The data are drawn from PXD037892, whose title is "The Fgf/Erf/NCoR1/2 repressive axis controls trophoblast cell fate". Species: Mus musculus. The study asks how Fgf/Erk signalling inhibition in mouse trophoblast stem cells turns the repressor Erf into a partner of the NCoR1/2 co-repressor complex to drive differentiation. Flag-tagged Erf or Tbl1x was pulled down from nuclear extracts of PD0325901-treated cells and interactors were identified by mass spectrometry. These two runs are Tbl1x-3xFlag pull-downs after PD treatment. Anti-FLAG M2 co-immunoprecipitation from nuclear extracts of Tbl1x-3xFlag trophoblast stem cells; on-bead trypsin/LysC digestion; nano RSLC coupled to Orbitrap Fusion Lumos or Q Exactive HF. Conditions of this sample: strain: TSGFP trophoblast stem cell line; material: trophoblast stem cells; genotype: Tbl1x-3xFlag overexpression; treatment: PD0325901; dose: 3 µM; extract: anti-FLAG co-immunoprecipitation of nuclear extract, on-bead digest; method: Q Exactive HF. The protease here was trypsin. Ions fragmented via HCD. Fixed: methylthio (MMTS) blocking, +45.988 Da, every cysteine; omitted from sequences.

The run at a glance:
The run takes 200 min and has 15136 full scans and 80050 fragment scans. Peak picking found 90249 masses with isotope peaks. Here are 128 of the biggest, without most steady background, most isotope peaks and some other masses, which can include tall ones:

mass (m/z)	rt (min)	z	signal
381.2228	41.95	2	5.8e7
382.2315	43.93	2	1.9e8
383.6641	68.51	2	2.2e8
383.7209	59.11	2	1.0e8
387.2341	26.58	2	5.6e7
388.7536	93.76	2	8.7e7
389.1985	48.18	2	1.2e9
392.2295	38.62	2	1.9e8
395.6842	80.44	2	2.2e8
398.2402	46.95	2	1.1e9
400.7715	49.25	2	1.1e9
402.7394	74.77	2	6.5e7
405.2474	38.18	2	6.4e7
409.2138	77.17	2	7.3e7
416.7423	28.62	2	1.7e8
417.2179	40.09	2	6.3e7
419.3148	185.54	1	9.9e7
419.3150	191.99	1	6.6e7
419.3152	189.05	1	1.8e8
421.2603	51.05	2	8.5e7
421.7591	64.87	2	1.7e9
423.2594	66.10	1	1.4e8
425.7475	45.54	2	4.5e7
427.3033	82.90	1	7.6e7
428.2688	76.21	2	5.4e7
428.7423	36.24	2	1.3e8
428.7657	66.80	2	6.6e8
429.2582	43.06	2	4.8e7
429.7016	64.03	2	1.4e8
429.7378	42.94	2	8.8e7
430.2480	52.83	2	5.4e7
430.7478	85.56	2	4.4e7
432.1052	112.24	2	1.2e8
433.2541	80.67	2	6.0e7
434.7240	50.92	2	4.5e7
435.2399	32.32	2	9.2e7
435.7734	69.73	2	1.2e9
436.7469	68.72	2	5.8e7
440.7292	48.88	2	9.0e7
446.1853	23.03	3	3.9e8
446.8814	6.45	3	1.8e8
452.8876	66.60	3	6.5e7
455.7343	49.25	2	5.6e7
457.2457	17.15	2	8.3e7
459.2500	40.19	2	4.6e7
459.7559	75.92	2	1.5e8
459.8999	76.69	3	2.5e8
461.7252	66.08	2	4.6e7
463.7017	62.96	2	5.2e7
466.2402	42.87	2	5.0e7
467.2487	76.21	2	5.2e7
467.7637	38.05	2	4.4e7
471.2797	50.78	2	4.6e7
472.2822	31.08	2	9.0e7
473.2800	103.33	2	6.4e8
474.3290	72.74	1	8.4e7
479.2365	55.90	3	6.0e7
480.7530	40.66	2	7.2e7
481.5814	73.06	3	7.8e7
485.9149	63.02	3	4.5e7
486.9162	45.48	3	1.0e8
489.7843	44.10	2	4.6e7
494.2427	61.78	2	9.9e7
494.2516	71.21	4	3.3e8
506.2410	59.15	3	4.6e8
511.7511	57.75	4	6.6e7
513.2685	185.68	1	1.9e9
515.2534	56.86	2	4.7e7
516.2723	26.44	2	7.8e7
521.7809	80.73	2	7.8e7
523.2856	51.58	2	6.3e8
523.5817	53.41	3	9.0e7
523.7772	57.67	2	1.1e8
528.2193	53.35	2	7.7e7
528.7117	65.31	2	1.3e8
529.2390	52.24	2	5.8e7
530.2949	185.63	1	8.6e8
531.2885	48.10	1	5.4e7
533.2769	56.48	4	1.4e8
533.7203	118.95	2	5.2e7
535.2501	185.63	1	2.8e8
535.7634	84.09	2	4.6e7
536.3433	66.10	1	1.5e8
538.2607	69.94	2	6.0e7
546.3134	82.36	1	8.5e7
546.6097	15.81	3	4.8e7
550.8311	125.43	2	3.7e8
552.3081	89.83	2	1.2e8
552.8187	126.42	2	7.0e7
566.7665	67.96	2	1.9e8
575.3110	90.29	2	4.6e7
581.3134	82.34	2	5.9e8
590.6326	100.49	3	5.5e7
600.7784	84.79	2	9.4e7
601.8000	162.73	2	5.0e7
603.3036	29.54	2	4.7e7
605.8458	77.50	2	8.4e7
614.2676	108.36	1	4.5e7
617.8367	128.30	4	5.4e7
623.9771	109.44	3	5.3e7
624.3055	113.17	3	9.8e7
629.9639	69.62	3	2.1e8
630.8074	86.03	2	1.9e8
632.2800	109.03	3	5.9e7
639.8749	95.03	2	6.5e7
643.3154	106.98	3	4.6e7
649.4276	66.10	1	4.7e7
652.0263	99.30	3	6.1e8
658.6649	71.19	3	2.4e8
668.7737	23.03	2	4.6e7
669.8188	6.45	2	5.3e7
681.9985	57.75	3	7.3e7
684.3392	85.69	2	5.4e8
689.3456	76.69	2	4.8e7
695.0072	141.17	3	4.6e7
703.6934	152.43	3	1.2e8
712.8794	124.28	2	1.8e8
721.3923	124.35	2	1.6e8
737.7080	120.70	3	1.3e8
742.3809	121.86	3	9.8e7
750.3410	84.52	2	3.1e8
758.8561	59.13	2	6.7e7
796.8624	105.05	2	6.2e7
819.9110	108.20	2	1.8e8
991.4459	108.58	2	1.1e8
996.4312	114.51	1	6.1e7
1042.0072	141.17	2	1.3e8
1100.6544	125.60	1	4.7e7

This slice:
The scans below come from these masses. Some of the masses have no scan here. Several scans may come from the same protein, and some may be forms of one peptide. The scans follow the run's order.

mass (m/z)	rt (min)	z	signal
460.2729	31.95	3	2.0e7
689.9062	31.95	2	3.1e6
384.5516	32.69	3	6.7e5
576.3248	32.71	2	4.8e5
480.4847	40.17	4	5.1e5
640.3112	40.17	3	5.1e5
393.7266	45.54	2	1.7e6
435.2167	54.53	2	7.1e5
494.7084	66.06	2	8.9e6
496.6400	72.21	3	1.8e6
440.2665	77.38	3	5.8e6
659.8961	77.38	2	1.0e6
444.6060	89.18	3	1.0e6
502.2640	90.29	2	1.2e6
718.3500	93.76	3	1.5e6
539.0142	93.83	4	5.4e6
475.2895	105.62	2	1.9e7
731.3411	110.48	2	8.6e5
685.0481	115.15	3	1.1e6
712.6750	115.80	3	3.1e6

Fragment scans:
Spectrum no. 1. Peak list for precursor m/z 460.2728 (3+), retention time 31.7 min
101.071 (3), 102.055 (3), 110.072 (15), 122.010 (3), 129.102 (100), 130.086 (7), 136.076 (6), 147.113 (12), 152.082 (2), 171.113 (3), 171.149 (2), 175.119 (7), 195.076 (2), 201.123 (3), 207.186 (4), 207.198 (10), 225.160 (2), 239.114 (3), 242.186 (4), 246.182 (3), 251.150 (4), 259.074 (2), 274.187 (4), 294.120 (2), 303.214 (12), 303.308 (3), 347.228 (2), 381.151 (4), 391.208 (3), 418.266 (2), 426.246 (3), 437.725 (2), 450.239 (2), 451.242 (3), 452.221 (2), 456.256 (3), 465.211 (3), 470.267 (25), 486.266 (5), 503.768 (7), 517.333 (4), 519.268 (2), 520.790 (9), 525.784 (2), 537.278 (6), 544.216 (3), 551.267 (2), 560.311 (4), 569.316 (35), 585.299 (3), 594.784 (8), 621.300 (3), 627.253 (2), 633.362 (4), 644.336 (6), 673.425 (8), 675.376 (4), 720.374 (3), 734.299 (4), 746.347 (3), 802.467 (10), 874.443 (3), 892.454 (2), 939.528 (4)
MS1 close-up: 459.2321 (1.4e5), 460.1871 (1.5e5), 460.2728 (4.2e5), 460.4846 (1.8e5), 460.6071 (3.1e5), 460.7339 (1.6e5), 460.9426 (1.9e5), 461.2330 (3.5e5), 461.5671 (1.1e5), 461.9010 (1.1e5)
Candidate peptides: {"LKPTHEGVVATVK": "very strong, 99%"}
Labelled peaks: [(147.113, "y1"), (246.182, "y2"), (347.228, "y3"), (418.266, "y4"), (517.333, "y5"), (673.425, "y7"), (802.467, "y8"), (939.528, "y9"), (470.267, "y9++"), (520.790, "y10++"), (569.316, "y11++"), (633.362, "y12++"), (242.186, "b2"), (129.102, "y1-H2O"), (130.086, "y1-NH3"), (201.123, "y4-NH3++"), (225.160, "b2-NH3"), (465.211, "int. PTHE"), (621.300, "int. PTHEGV"), (102.055, "E immonium"), (110.072, "H immonium")]

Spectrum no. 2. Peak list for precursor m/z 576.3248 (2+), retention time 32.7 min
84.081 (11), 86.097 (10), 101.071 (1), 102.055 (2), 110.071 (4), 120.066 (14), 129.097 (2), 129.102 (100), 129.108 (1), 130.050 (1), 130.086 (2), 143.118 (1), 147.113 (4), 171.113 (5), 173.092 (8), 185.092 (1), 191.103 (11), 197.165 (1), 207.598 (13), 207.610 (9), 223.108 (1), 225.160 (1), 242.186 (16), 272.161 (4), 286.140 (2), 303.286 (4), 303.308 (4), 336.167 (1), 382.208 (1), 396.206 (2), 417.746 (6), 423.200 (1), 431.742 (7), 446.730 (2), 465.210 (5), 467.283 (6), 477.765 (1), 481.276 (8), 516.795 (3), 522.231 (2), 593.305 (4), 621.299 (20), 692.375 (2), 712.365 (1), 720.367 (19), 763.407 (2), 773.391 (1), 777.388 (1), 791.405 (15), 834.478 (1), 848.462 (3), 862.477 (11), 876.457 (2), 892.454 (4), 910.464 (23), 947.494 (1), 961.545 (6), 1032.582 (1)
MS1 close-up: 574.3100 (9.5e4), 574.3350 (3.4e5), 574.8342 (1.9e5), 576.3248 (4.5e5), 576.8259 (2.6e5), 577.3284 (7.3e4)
Against scan 1, the neutral mass is about 227.16 Da lighter. The peaks in common include that scan's b2. Shifted by that mass: that scan's y3 to 120.066 (y1 here), y4 to 191.103 (y2 here), y9 to 712.365 (y7 here).
Candidate peptides: {"LKPTHEGVVAT": "very strong, 99%"}
Labelled peaks: [(120.066, "y1"), (191.103, "y2"), (712.365, "y7"), (910.464, "y9"), (242.186, "b2"), (763.407, "b7"), (382.208, "b7++"), (862.477, "b8"), (431.742, "b8++"), (961.545, "b9"), (481.276, "b9++"), (1032.582, "b10"), (516.795, "b10++"), (102.055, "y1-H2O"), (173.092, "y2-H2O"), (272.161, "y3-H2O"), (892.454, "y9-H2O"), (446.730, "y9-H2O++"), (225.160, "b2-NH3"), (834.478, "a8"), (286.140, "int. EGV"), (336.167, "int. PTH"), (423.200, "int. HEGV"), (465.210, "int. PTHE"), (522.231, "int. PTHEG"), (621.299, "int. PTHEGV"), (84.081, "K-NH3 immonium"), (86.097, "L/I immonium"), (110.071, "H immonium")]

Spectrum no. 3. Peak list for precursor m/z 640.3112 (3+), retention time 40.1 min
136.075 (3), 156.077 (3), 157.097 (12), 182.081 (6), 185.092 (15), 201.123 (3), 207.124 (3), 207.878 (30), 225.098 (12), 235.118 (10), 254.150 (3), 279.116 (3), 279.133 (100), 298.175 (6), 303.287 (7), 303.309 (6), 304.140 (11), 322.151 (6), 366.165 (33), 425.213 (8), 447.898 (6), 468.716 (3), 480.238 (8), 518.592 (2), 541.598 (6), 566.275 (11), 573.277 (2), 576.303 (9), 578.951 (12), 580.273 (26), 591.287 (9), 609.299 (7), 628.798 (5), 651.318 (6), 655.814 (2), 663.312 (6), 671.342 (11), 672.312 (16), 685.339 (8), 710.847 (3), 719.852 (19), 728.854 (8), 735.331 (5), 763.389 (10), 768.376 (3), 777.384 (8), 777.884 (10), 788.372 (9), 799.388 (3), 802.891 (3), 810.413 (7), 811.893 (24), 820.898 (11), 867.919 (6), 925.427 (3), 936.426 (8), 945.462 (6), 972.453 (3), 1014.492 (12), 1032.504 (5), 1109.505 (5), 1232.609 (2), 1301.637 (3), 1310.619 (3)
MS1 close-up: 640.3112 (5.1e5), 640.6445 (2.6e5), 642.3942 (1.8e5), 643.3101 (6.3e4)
Candidate peptides: {"SPHSTVPEHHPHPISPY": "very strong, 99%"}
Labelled peaks: [(182.081, "y1"), (279.133, "y2"), (366.165, "y3"), (576.303, "y5"), (810.413, "y7"), (1310.619, "y11"), (655.814, "y11++"), (799.388, "y14++"), (867.919, "y15++"), (578.951, "y15+++"), (185.092, "b2"), (322.151, "b3"), (609.299, "b6"), (972.453, "b9"), (1109.505, "b10"), (672.312, "b12++"), (777.384, "b14++"), (820.898, "b15++"), (304.140, "b3-H2O"), (591.287, "b6-H2O"), (663.312, "b12-H2O++"), (768.376, "b14-H2O++"), (811.893, "b15-H2O++"), (157.097, "a2"), (201.123, "int. TV"), (207.124, "int. PH-CO"), (225.098, "int. HS"), (235.118, "int. PH"), (298.175, "int. TVP"), (425.213, "int. HSTV"), (735.331, "int. PEHHPH"), (136.075, "Y immonium"), (777.884, "b14++ isotope")]

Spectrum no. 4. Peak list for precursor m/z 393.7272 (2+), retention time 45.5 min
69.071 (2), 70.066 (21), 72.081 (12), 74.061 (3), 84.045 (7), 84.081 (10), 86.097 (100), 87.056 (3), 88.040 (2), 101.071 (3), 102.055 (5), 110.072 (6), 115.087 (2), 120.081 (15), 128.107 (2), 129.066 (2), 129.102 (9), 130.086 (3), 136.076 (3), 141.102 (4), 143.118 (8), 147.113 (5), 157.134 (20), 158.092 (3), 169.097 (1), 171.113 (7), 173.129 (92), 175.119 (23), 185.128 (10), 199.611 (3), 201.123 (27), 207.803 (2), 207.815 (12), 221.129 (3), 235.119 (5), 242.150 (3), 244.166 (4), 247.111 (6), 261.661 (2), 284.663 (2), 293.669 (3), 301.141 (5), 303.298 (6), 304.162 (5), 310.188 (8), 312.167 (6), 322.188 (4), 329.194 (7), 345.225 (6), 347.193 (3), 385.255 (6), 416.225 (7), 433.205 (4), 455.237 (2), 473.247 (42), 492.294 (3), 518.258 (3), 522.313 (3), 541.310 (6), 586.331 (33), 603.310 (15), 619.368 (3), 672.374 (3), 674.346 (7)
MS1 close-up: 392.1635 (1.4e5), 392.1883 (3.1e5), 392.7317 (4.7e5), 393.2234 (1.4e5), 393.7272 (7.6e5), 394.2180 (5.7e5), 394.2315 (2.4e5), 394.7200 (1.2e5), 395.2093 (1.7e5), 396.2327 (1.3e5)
Candidate peptides: {"SIIGSPGR": "very strong, 98%"}
Labelled peaks: [(175.119, "y1"), (329.194, "y3"), (416.225, "y4"), (473.247, "y5"), (586.331, "y6"), (293.669, "y6++"), (201.123, "b2"), (158.092, "y1-NH3"), (312.167, "y3-NH3"), (199.611, "y4-H2O++"), (455.237, "y5-H2O"), (284.663, "y6-H2O++"), (173.129, "a2"), (143.118, "int. IG-CO"), (171.113, "int. IG"), (70.066, "P immonium"), (86.097, "L/I immonium")]

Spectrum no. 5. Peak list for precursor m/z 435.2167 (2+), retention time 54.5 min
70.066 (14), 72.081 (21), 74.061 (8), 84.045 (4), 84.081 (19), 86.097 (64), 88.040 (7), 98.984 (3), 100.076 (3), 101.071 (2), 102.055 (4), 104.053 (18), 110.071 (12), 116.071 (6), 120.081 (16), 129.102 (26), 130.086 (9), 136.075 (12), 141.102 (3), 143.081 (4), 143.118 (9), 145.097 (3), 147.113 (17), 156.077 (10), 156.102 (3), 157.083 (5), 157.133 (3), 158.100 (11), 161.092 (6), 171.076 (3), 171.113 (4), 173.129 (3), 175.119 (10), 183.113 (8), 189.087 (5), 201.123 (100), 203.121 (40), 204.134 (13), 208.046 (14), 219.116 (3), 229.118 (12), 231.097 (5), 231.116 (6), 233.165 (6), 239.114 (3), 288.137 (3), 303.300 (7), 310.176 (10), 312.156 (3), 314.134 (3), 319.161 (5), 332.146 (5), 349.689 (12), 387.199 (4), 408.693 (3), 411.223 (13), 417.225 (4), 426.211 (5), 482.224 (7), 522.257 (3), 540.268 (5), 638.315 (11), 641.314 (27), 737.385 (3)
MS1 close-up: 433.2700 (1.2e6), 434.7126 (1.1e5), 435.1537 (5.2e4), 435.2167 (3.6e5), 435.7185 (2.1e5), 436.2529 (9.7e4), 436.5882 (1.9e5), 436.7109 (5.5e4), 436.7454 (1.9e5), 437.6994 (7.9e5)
Candidate peptides: {"DLTETYK": "very strong, 99%"}
Labelled peaks: [(147.113, "y1"), (310.176, "y2"), (411.223, "y3"), (540.268, "y4"), (641.314, "y5"), (229.118, "b2"), (129.102, "y1-H2O"), (130.086, "y1-NH3"), (522.257, "y4-H2O"), (312.156, "b3-H2O"), (88.040, "a1"), (201.123, "a2"), (426.211, "parent-H2O++"), (231.097, "int. TE"), (314.134, "int. TET-H2O"), (332.146, "int. TET"), (74.061, "T immonium"), (84.045, "E-H2O immonium"), (84.081, "K-NH3 immonium"), (86.097, "L/I immonium"), (102.055, "E immonium"), (136.075, "Y immonium")]

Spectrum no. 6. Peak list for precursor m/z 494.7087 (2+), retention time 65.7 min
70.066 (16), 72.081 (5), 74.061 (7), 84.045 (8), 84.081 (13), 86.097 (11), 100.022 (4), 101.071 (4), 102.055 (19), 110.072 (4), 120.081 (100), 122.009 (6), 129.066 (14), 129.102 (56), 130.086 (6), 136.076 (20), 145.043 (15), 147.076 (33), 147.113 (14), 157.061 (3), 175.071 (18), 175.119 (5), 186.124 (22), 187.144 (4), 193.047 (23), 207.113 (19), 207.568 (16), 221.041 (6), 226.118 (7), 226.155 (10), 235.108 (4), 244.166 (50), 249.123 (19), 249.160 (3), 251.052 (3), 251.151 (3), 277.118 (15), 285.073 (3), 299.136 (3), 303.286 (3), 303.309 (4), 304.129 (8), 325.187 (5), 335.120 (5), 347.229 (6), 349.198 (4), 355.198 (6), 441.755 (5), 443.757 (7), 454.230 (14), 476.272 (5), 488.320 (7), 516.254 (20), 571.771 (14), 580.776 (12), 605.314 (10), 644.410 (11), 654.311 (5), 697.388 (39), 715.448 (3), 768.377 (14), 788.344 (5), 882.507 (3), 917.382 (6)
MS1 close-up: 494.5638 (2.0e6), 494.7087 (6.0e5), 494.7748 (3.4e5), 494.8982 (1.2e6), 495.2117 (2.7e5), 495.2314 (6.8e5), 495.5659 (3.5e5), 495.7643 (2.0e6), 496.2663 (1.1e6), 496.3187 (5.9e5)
Candidate peptides: {"ACYEESLK": "strong, 90%"}
Labelled peaks: [(147.113, "y1"), (347.229, "y3"), (476.272, "y4"), (605.314, "y5"), (768.377, "y6"), (917.382, "y7"), (221.041, "b2"), (129.102, "y1-H2O"), (130.086, "y1-NH3"), (193.047, "a2"), (84.045, "E-H2O immonium"), (84.081, "K-NH3 immonium"), (86.097, "L/I immonium"), (102.055, "E immonium"), (136.076, "Y immonium")]

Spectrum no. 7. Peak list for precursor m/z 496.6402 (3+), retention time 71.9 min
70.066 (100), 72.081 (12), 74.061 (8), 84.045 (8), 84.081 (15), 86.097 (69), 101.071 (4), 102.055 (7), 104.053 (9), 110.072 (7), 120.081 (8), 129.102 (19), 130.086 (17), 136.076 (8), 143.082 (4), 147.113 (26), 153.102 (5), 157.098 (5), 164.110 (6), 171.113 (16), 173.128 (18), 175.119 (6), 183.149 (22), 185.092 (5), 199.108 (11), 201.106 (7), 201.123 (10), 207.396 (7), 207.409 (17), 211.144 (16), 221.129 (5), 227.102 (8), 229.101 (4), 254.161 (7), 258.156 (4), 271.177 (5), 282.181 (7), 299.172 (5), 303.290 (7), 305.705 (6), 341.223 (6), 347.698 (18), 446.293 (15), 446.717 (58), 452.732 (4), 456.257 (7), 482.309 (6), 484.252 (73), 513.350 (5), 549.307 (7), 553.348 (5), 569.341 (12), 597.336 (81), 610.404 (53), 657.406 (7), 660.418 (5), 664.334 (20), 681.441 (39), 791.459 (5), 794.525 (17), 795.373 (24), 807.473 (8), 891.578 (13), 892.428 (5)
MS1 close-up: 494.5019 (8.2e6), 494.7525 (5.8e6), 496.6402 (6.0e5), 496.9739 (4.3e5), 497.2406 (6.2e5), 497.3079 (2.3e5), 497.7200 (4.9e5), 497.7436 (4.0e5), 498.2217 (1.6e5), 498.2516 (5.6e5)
Candidate peptides: {"RTPELPLAPRPLK": "very strong, 99%"}
Labelled peaks: [(147.113, "y1"), (74.061, "y1++"), (513.350, "y4"), (610.404, "y5"), (305.705, "y5++"), (681.441, "y6"), (341.223, "y6++"), (794.525, "y7"), (891.578, "y8"), (446.293, "y8++"), (258.156, "b2"), (484.252, "b4"), (597.336, "b5"), (299.172, "b5++"), (347.698, "b6++"), (807.473, "b7"), (129.102, "y1-H2O"), (130.086, "y1-NH3"), (657.406, "y12-H2O++"), (456.257, "a4"), (569.341, "a5"), (183.149, "int. LP-CO"), (211.144, "int. LP"), (227.102, "int. PE"), (254.161, "int. PR"), (282.181, "int. PLA"), (70.066, "P immonium"), (84.045, "E-H2O immonium"), (84.081, "K-NH3 immonium"), (86.097, "L/I immonium"), (102.055, "E immonium")]
Probable co-eluting peptide: TPMDMGTIK, charge 2, m/z 497.24; its peaks: b2 199.108, y5 549.307, y6 664.334, y7 795.373, y8 892.428

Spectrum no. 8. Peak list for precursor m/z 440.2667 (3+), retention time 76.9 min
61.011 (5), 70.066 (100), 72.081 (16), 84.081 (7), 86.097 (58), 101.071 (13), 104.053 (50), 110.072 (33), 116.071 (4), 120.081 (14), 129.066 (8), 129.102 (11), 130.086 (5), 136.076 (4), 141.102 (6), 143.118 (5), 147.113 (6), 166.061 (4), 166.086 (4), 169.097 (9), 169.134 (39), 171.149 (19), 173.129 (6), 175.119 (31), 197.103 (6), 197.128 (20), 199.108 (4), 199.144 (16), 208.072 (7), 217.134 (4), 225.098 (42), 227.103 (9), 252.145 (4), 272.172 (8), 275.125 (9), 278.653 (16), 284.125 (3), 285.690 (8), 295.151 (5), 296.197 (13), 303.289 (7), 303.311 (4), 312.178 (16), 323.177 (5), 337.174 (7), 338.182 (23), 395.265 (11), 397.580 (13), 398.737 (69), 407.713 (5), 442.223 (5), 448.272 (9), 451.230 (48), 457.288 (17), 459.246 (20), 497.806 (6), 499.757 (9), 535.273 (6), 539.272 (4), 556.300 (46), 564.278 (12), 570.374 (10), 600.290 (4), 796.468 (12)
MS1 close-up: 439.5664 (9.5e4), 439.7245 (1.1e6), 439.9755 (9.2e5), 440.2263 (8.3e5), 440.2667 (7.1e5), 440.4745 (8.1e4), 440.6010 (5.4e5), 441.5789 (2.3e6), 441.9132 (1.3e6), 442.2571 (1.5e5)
Candidate peptides: {"GAPVVVPELGKPR": "very strong, 99%"}
Labelled peaks: [(175.119, "y1"), (272.172, "y2"), (457.288, "y4"), (570.374, "y5"), (285.690, "y5++"), (796.468, "y7"), (398.737, "y7++"), (448.272, "y8++"), (497.806, "y9++"), (397.580, "y11+++"), (129.066, "b2"), (101.071, "a2"), (296.197, "int. PVV"), (395.265, "int. PVVV"), (70.066, "P immonium"), (72.081, "V immonium"), (84.081, "K-NH3 immonium"), (86.097, "L/I immonium")]

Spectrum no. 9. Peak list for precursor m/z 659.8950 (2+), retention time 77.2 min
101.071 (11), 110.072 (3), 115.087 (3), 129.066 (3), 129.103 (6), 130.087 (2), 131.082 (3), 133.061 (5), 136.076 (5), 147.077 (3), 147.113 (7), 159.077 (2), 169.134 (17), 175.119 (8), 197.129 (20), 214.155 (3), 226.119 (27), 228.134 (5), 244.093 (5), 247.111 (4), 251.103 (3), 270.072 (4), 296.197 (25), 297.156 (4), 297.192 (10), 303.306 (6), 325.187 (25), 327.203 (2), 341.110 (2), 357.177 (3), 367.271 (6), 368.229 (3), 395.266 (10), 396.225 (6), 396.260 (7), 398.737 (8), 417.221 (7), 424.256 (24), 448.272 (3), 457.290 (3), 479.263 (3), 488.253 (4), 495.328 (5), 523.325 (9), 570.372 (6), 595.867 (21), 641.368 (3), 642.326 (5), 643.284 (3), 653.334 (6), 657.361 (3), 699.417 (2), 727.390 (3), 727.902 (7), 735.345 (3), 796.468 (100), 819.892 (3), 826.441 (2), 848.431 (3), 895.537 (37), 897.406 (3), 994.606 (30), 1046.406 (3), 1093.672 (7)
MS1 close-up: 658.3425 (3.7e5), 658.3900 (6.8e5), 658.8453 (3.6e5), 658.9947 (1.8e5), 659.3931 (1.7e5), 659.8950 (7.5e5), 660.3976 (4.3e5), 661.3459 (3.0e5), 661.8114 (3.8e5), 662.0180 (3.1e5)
The same neutral mass as scan 8, at another charge and at about the same time. Recurring here: that scan's b2, y1, y4, y5, y7, y7++ and y8++.
Candidate peptides: {"GAPVVVPELGKPR": "very strong, 99%"}
Labelled peaks: [(175.119, "y1"), (457.290, "y4"), (570.372, "y5"), (699.417, "y6"), (796.468, "y7"), (398.737, "y7++"), (895.537, "y8"), (448.272, "y8++"), (994.606, "y9"), (1093.672, "y10"), (595.867, "y11++"), (129.066, "b2"), (226.119, "b3"), (325.187, "b4"), (424.256, "b5"), (523.325, "b6"), (101.071, "a2"), (297.192, "a4"), (396.260, "a5"), (495.328, "a6"), (169.134, "int. PV-CO"), (197.129, "int. PV"), (296.197, "int. PVV"), (395.266, "int. PVVV")]

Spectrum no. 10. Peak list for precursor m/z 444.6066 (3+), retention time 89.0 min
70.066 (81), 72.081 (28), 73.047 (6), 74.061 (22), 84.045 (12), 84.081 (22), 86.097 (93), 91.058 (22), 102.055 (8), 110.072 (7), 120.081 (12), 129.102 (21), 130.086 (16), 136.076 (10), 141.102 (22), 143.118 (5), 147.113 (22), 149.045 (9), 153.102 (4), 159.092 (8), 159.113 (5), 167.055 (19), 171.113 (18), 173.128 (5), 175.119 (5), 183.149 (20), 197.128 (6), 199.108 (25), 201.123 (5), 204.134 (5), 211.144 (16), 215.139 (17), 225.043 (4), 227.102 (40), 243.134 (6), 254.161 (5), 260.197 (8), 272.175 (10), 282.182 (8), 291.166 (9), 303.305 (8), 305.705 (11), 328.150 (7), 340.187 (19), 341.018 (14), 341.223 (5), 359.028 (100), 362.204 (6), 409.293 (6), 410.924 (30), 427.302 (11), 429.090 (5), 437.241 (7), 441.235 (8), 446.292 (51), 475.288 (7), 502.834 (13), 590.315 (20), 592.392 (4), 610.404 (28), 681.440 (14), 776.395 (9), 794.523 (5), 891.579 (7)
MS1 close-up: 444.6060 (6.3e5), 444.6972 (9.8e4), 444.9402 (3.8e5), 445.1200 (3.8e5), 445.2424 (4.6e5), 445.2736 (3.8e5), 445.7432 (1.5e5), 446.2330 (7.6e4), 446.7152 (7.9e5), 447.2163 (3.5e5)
Relative to scan 7, the neutral mass is about 156.10 Da lighter. Recurring here: that scan's y1++, y5, y5++, y6, y6++, y7, y8 and y8++. Moved by the same mass: scan 7's b4 to 328.150 (b3 here), b5 to 441.235 (b4 here).
Candidate peptides: {"TPELPLAPRPLK": "very strong, 99%"}
Labelled peaks: [(147.113, "y1"), (74.061, "y1++"), (260.197, "y2"), (610.404, "y5"), (305.705, "y5++"), (681.440, "y6"), (341.223, "y6++"), (794.523, "y7"), (891.579, "y8"), (446.292, "y8++"), (502.834, "y9++"), (410.924, "y11+++"), (199.108, "b2"), (328.150, "b3"), (441.235, "b4"), (129.102, "y1-H2O"), (130.086, "y1-NH3"), (171.113, "a2"), (183.149, "int. LP-CO"), (211.144, "int. LP"), (215.139, "int. EL-CO"), (227.102, "int. PE"), (243.134, "int. EL"), (254.161, "int. PR"), (282.182, "int. PLA"), (340.187, "int. PEL"), (437.241, "int. PELP"), (70.066, "P immonium"), (84.045, "E-H2O immonium"), (84.081, "K-NH3 immonium"), (86.097, "L/I immonium"), (102.055, "E immonium")]
Probable co-eluting peptide: IWDLASGK, charge 2, m/z 445.24; its peaks: y2 204.134, y3 291.166, y4 362.204, y5 475.288, y6 590.315, y7 776.395

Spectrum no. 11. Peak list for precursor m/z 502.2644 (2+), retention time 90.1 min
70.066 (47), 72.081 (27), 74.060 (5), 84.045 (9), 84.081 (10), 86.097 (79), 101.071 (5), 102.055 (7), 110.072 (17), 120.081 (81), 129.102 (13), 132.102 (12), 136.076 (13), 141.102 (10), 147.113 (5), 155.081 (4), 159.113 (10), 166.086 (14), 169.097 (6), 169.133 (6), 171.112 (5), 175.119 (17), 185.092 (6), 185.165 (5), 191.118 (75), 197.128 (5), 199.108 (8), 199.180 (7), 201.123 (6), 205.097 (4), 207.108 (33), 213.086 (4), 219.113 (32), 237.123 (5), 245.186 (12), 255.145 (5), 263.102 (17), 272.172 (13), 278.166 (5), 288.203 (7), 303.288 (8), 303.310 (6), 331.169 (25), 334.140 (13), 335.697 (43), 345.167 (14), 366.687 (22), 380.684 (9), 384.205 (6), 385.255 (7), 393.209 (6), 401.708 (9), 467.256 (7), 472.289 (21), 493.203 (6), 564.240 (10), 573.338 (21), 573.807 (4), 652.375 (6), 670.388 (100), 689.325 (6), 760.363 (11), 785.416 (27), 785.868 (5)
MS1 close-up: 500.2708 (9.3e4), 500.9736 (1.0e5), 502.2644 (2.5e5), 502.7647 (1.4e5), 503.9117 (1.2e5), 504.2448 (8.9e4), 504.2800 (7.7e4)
Candidate peptides: {"AFDPTSIPR": "very strong, 99%"}
Labelled peaks: [(175.119, "y1"), (272.172, "y2"), (385.255, "y3"), (472.289, "y4"), (573.338, "y5"), (670.388, "y6"), (335.697, "y6++"), (785.416, "y7"), (393.209, "y7++"), (219.113, "b2"), (334.140, "b3"), (255.145, "y2-NH3"), (278.166, "y5-H2O++"), (652.375, "y6-H2O"), (384.205, "y7-H2O++"), (191.118, "a2"), (171.112, "int. PT-CO"), (185.092, "int. DP-CO"), (199.108, "int. PT"), (201.123, "int. SI"), (213.086, "int. DP"), (263.102, "int. FD"), (70.066, "P immonium"), (74.060, "T immonium"), (86.097, "L/I immonium"), (120.081, "F immonium")]

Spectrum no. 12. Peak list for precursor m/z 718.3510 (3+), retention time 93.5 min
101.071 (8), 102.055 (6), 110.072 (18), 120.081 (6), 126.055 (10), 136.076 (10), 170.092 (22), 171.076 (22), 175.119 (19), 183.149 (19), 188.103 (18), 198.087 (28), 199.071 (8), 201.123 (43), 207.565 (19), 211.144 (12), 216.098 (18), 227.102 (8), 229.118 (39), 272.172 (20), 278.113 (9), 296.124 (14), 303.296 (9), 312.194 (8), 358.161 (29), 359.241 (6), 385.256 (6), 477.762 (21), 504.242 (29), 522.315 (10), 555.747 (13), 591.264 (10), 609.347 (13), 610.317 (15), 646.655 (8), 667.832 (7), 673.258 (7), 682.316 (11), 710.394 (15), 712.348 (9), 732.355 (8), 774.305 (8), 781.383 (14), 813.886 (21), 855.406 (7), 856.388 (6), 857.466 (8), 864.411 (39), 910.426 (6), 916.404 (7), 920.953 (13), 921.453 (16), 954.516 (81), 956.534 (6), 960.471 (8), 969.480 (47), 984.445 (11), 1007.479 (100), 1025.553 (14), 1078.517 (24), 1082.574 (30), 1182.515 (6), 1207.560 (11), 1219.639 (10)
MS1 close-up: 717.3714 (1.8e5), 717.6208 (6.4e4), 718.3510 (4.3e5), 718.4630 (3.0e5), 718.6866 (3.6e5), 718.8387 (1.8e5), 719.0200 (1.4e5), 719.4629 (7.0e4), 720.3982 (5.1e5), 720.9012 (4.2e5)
Candidate peptides: {"QSPLTYEDHGAPFTSHLPR": "very strong, 99%"}
Labelled peaks: [(175.119, "y1"), (272.172, "y2"), (385.256, "y3"), (522.315, "y4"), (609.347, "y5"), (710.394, "y6"), (857.466, "y7"), (954.516, "y8"), (477.762, "y8++"), (1025.553, "y9"), (1082.574, "y10"), (1219.639, "y11"), (610.317, "y11++"), (667.832, "y12++"), (732.355, "y13++"), (813.886, "y14++"), (864.411, "y15++"), (920.953, "y16++"), (969.480, "y17++"), (646.655, "y17+++"), (216.098, "b2"), (855.406, "y15-H2O++"), (960.471, "y17-H2O++"), (198.087, "b2-H2O"), (199.071, "b2-NH3"), (296.124, "b3-NH3"), (916.404, "b8-H2O"), (555.747, "b10-H2O++"), (1182.515, "b11-NH3"), (591.264, "b11-H2O++"), (101.071, "a1"), (188.103, "a2"), (712.348, "parent-H2O+++"), (183.149, "int. PL-CO"), (211.144, "int. PL"), (312.194, "int. PLT"), (102.055, "E immonium"), (110.072, "H immonium"), (120.081, "F immonium"), (136.076, "Y immonium"), (921.453, "y16++ isotope")]

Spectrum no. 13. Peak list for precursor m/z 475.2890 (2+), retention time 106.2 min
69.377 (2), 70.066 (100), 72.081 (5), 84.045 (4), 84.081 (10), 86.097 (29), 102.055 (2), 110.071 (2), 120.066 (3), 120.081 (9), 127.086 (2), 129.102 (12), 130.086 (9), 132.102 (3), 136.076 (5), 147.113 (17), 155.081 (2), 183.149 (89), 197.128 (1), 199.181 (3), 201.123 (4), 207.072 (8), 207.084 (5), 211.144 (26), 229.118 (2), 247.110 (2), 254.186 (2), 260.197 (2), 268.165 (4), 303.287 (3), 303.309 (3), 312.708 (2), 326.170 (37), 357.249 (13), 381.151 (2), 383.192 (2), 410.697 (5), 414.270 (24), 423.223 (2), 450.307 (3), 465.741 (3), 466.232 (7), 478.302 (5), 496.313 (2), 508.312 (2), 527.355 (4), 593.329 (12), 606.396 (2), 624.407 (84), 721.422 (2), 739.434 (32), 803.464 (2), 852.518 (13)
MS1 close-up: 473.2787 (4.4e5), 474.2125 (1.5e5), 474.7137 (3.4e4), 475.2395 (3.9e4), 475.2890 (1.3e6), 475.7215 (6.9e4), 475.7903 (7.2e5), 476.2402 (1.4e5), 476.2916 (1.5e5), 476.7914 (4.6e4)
Candidate peptides: {"PLDPLGPLK": "very strong, 99%"}
Labelled peaks: [(147.113, "y1"), (260.197, "y2"), (357.249, "y3"), (414.270, "y4"), (527.355, "y5"), (624.407, "y6"), (312.708, "y6++"), (739.434, "y7"), (852.518, "y8"), (211.144, "b2"), (326.170, "b3"), (423.223, "b4"), (593.329, "b6"), (803.464, "b8"), (129.102, "y1-H2O"), (130.086, "y1-NH3"), (721.422, "y7-H2O"), (183.149, "a2"), (127.086, "int. GP-CO"), (155.081, "int. GP"), (201.123, "int. LD-CO"), (229.118, "int. LD"), (268.165, "int. PLG"), (383.192, "int. DPLG"), (478.302, "int. PLGPL"), (70.066, "P immonium"), (84.081, "K-NH3 immonium"), (86.097, "L/I immonium")]

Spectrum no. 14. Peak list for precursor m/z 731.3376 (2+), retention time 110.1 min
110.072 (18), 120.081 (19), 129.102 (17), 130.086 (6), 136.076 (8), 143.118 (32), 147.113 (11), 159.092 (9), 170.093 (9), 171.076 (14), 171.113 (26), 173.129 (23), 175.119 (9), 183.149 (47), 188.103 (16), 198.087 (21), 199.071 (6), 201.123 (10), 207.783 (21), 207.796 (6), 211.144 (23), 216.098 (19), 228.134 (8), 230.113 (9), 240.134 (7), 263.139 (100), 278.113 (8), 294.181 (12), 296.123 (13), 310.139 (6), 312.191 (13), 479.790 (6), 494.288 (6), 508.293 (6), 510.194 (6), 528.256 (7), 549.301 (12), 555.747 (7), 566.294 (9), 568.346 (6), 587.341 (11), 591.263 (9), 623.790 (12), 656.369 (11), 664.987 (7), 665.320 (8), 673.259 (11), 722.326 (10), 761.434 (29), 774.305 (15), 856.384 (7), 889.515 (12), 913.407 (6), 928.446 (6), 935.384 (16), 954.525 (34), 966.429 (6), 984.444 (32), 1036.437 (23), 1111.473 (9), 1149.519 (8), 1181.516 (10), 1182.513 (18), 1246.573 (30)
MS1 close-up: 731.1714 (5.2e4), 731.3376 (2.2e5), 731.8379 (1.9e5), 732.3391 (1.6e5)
Compared with scan 12, this peptide measures about 691.37 Da lighter. The peaks in common include that scan's b2. Shifted by that mass, divided by the ion's charge: that scan's y8 to 263.139 (y2 here), y11 to 528.256 (y5 here), y17++ to 623.790 (y11++ here).
Candidate peptides: {"QSPLTYEDHGAPF": "very strong, 99%"}
Labelled peaks: [(263.139, "y2"), (528.256, "y5"), (935.384, "y8"), (1036.437, "y9"), (1149.519, "y10"), (1246.573, "y11"), (623.790, "y11++"), (216.098, "b2"), (198.087, "b2-H2O"), (199.071, "b2-NH3"), (296.123, "b3-NH3"), (1111.473, "b10-NH3"), (555.747, "b10-H2O++"), (1181.516, "b11-H2O"), (1182.513, "b11-NH3"), (591.263, "b11-H2O++"), (188.103, "a2"), (722.326, "parent-H2O++"), (294.181, "int. PLT-H2O"), (312.191, "int. PLT"), (110.072, "H immonium"), (120.081, "F immonium"), (136.076, "Y immonium")]

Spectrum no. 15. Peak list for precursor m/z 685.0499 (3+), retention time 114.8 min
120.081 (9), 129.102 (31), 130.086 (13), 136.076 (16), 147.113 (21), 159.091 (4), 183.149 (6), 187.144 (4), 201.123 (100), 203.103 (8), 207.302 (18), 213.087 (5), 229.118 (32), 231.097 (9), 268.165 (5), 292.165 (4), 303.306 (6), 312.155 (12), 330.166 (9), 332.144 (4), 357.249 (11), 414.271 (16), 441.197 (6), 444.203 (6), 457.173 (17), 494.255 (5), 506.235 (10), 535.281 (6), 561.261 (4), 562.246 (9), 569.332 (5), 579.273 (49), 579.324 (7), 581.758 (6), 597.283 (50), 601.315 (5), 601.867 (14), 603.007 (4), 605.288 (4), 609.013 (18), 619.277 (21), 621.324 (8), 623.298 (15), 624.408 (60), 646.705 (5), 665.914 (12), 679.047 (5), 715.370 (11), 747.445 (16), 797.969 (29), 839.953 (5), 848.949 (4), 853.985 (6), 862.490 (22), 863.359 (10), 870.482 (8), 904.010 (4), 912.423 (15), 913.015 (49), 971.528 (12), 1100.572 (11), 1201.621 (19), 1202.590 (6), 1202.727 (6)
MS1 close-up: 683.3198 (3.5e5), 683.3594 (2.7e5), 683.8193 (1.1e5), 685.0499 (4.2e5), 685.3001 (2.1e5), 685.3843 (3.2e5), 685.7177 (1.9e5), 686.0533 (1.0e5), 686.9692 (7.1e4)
Relative to scan 13, this peptide measures about 1103.56 Da heavier. Recurring here: scan 13's y1, y3, y4 and y6.
Candidate peptides: {"DLTETYKPRPLDPLGPLK": "very strong, 99%"}
Labelled peaks: [(147.113, "y1"), (357.249, "y3"), (414.271, "y4"), (624.408, "y6"), (1202.727, "y11"), (601.867, "y11++"), (665.914, "y12++"), (747.445, "y13++"), (797.969, "y14++"), (862.490, "y15++"), (913.015, "y16++"), (609.013, "y16+++"), (646.705, "y17+++"), (229.118, "b2"), (330.166, "b3"), (1201.621, "b10"), (601.315, "b10++"), (715.370, "b12++"), (848.949, "b15++"), (129.102, "y1-H2O"), (130.086, "y1-NH3"), (853.985, "y15-NH3++"), (904.010, "y16-H2O++"), (312.155, "b3-H2O"), (441.197, "b4-H2O"), (201.123, "a2"), (679.047, "parent-H2O+++"), (203.103, "int. TE-CO"), (213.087, "int. DP"), (231.097, "int. TE"), (268.165, "int. PLG"), (292.165, "int. YK"), (332.144, "int. TET"), (579.324, "int. PRPLD"), (136.076, "Y immonium")]

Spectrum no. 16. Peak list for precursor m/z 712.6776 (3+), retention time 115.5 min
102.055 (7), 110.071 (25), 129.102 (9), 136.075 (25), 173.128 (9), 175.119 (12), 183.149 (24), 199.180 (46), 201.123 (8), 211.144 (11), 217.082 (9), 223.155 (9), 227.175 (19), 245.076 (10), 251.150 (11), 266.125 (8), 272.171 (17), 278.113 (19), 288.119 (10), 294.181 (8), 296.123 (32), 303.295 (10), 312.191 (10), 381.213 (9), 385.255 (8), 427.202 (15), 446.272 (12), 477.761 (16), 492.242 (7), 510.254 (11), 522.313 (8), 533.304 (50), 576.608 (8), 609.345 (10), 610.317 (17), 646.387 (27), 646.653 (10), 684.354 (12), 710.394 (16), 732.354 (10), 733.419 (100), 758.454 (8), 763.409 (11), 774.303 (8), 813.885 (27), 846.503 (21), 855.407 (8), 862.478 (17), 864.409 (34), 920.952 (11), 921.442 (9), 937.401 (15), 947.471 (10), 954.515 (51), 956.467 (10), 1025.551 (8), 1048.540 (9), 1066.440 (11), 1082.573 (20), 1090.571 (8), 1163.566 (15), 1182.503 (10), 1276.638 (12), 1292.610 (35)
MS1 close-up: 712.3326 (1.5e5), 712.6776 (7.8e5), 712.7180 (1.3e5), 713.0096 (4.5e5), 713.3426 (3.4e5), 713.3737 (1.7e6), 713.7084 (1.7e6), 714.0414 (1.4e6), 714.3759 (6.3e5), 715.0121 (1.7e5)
Relative to scan 12, this peptide measures about 17.02 Da lighter. Recurring here: that scan's y9, y10, y11++, y13++, y14++, y15++, y16++ and y17+++.
Candidate peptides: {"(-17.03)-QSPLTYEDHGAPFTSHLPR": "very strong, 99%"}
Labelled peaks: [(175.119, "y1"), (272.171, "y2"), (385.255, "y3"), (522.313, "y4"), (609.345, "y5"), (710.394, "y6"), (954.515, "y8"), (477.761, "y8++"), (1025.551, "y9"), (1082.573, "y10"), (610.317, "y11++"), (732.354, "y13++"), (813.885, "y14++"), (864.409, "y15++"), (920.952, "y16++"), (646.653, "y17+++"), (296.123, "b3"), (510.254, "b5"), (1182.503, "b11"), (855.407, "y15-H2O++"), (278.113, "b3-H2O"), (492.242, "b5-H2O"), (266.125, "int. HGA"), (294.181, "int. PLT-H2O"), (312.191, "int. PLT"), (102.055, "E immonium"), (110.071, "H immonium"), (136.075, "Y immonium")]

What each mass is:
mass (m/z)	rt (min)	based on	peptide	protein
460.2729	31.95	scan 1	LKPTHEGVVATVK	Ncor2
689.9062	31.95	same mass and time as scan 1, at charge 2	LKPTHEGVVATVK	Ncor2
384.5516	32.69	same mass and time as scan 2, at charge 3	LKPTHEGVVAT	Ncor2
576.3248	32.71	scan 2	LKPTHEGVVAT	Ncor2
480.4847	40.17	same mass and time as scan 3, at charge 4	SPHSTVPEHHPHPISPY	Ncor2
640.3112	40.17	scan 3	SPHSTVPEHHPHPISPY	Ncor2
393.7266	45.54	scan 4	SIIGSPGR	Ncor2
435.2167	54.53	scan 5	DLTETYK	Ncor2 (or a close relative)
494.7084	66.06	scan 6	ACYEESLK	Ncor2
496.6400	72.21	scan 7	RTPELPLAPRPLK	Ncor2
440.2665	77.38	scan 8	GAPVVVPELGKPR	Ncor2
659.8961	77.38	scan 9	GAPVVVPELGKPR	Ncor2
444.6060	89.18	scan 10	TPELPLAPRPLK	Ncor2
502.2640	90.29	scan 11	AFDPTSIPR	Ncor2
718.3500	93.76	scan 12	QSPLTYEDHGAPFTSHLPR	Ncor2
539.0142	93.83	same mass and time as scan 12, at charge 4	QSPLTYEDHGAPFTSHLPR	Ncor2
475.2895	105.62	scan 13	PLDPLGPLK	Ncor2
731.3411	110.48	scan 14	QSPLTYEDHGAPF	Ncor2
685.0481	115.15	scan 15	DLTETYKPRPLDPLGPLK	Ncor2
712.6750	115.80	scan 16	(-17.03)-QSPLTYEDHGAPFTSHLPR	Ncor2

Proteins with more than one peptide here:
- Scans 1, 2, 3, 4, 5, 6, 7, 8, 9, 10, 11, 12, 13, 14, 15 and 16: 14 peptides of Nuclear receptor corepressor 2 (Ncor2, Q9WU42). These scans cover residues 1359-1389, 1405-1417, 1445-1452, 1472-1479, 1495-1526, 1565-1581 and 1601-1609 of its 2472 residues. 1 of the peptides could also come from a close relative.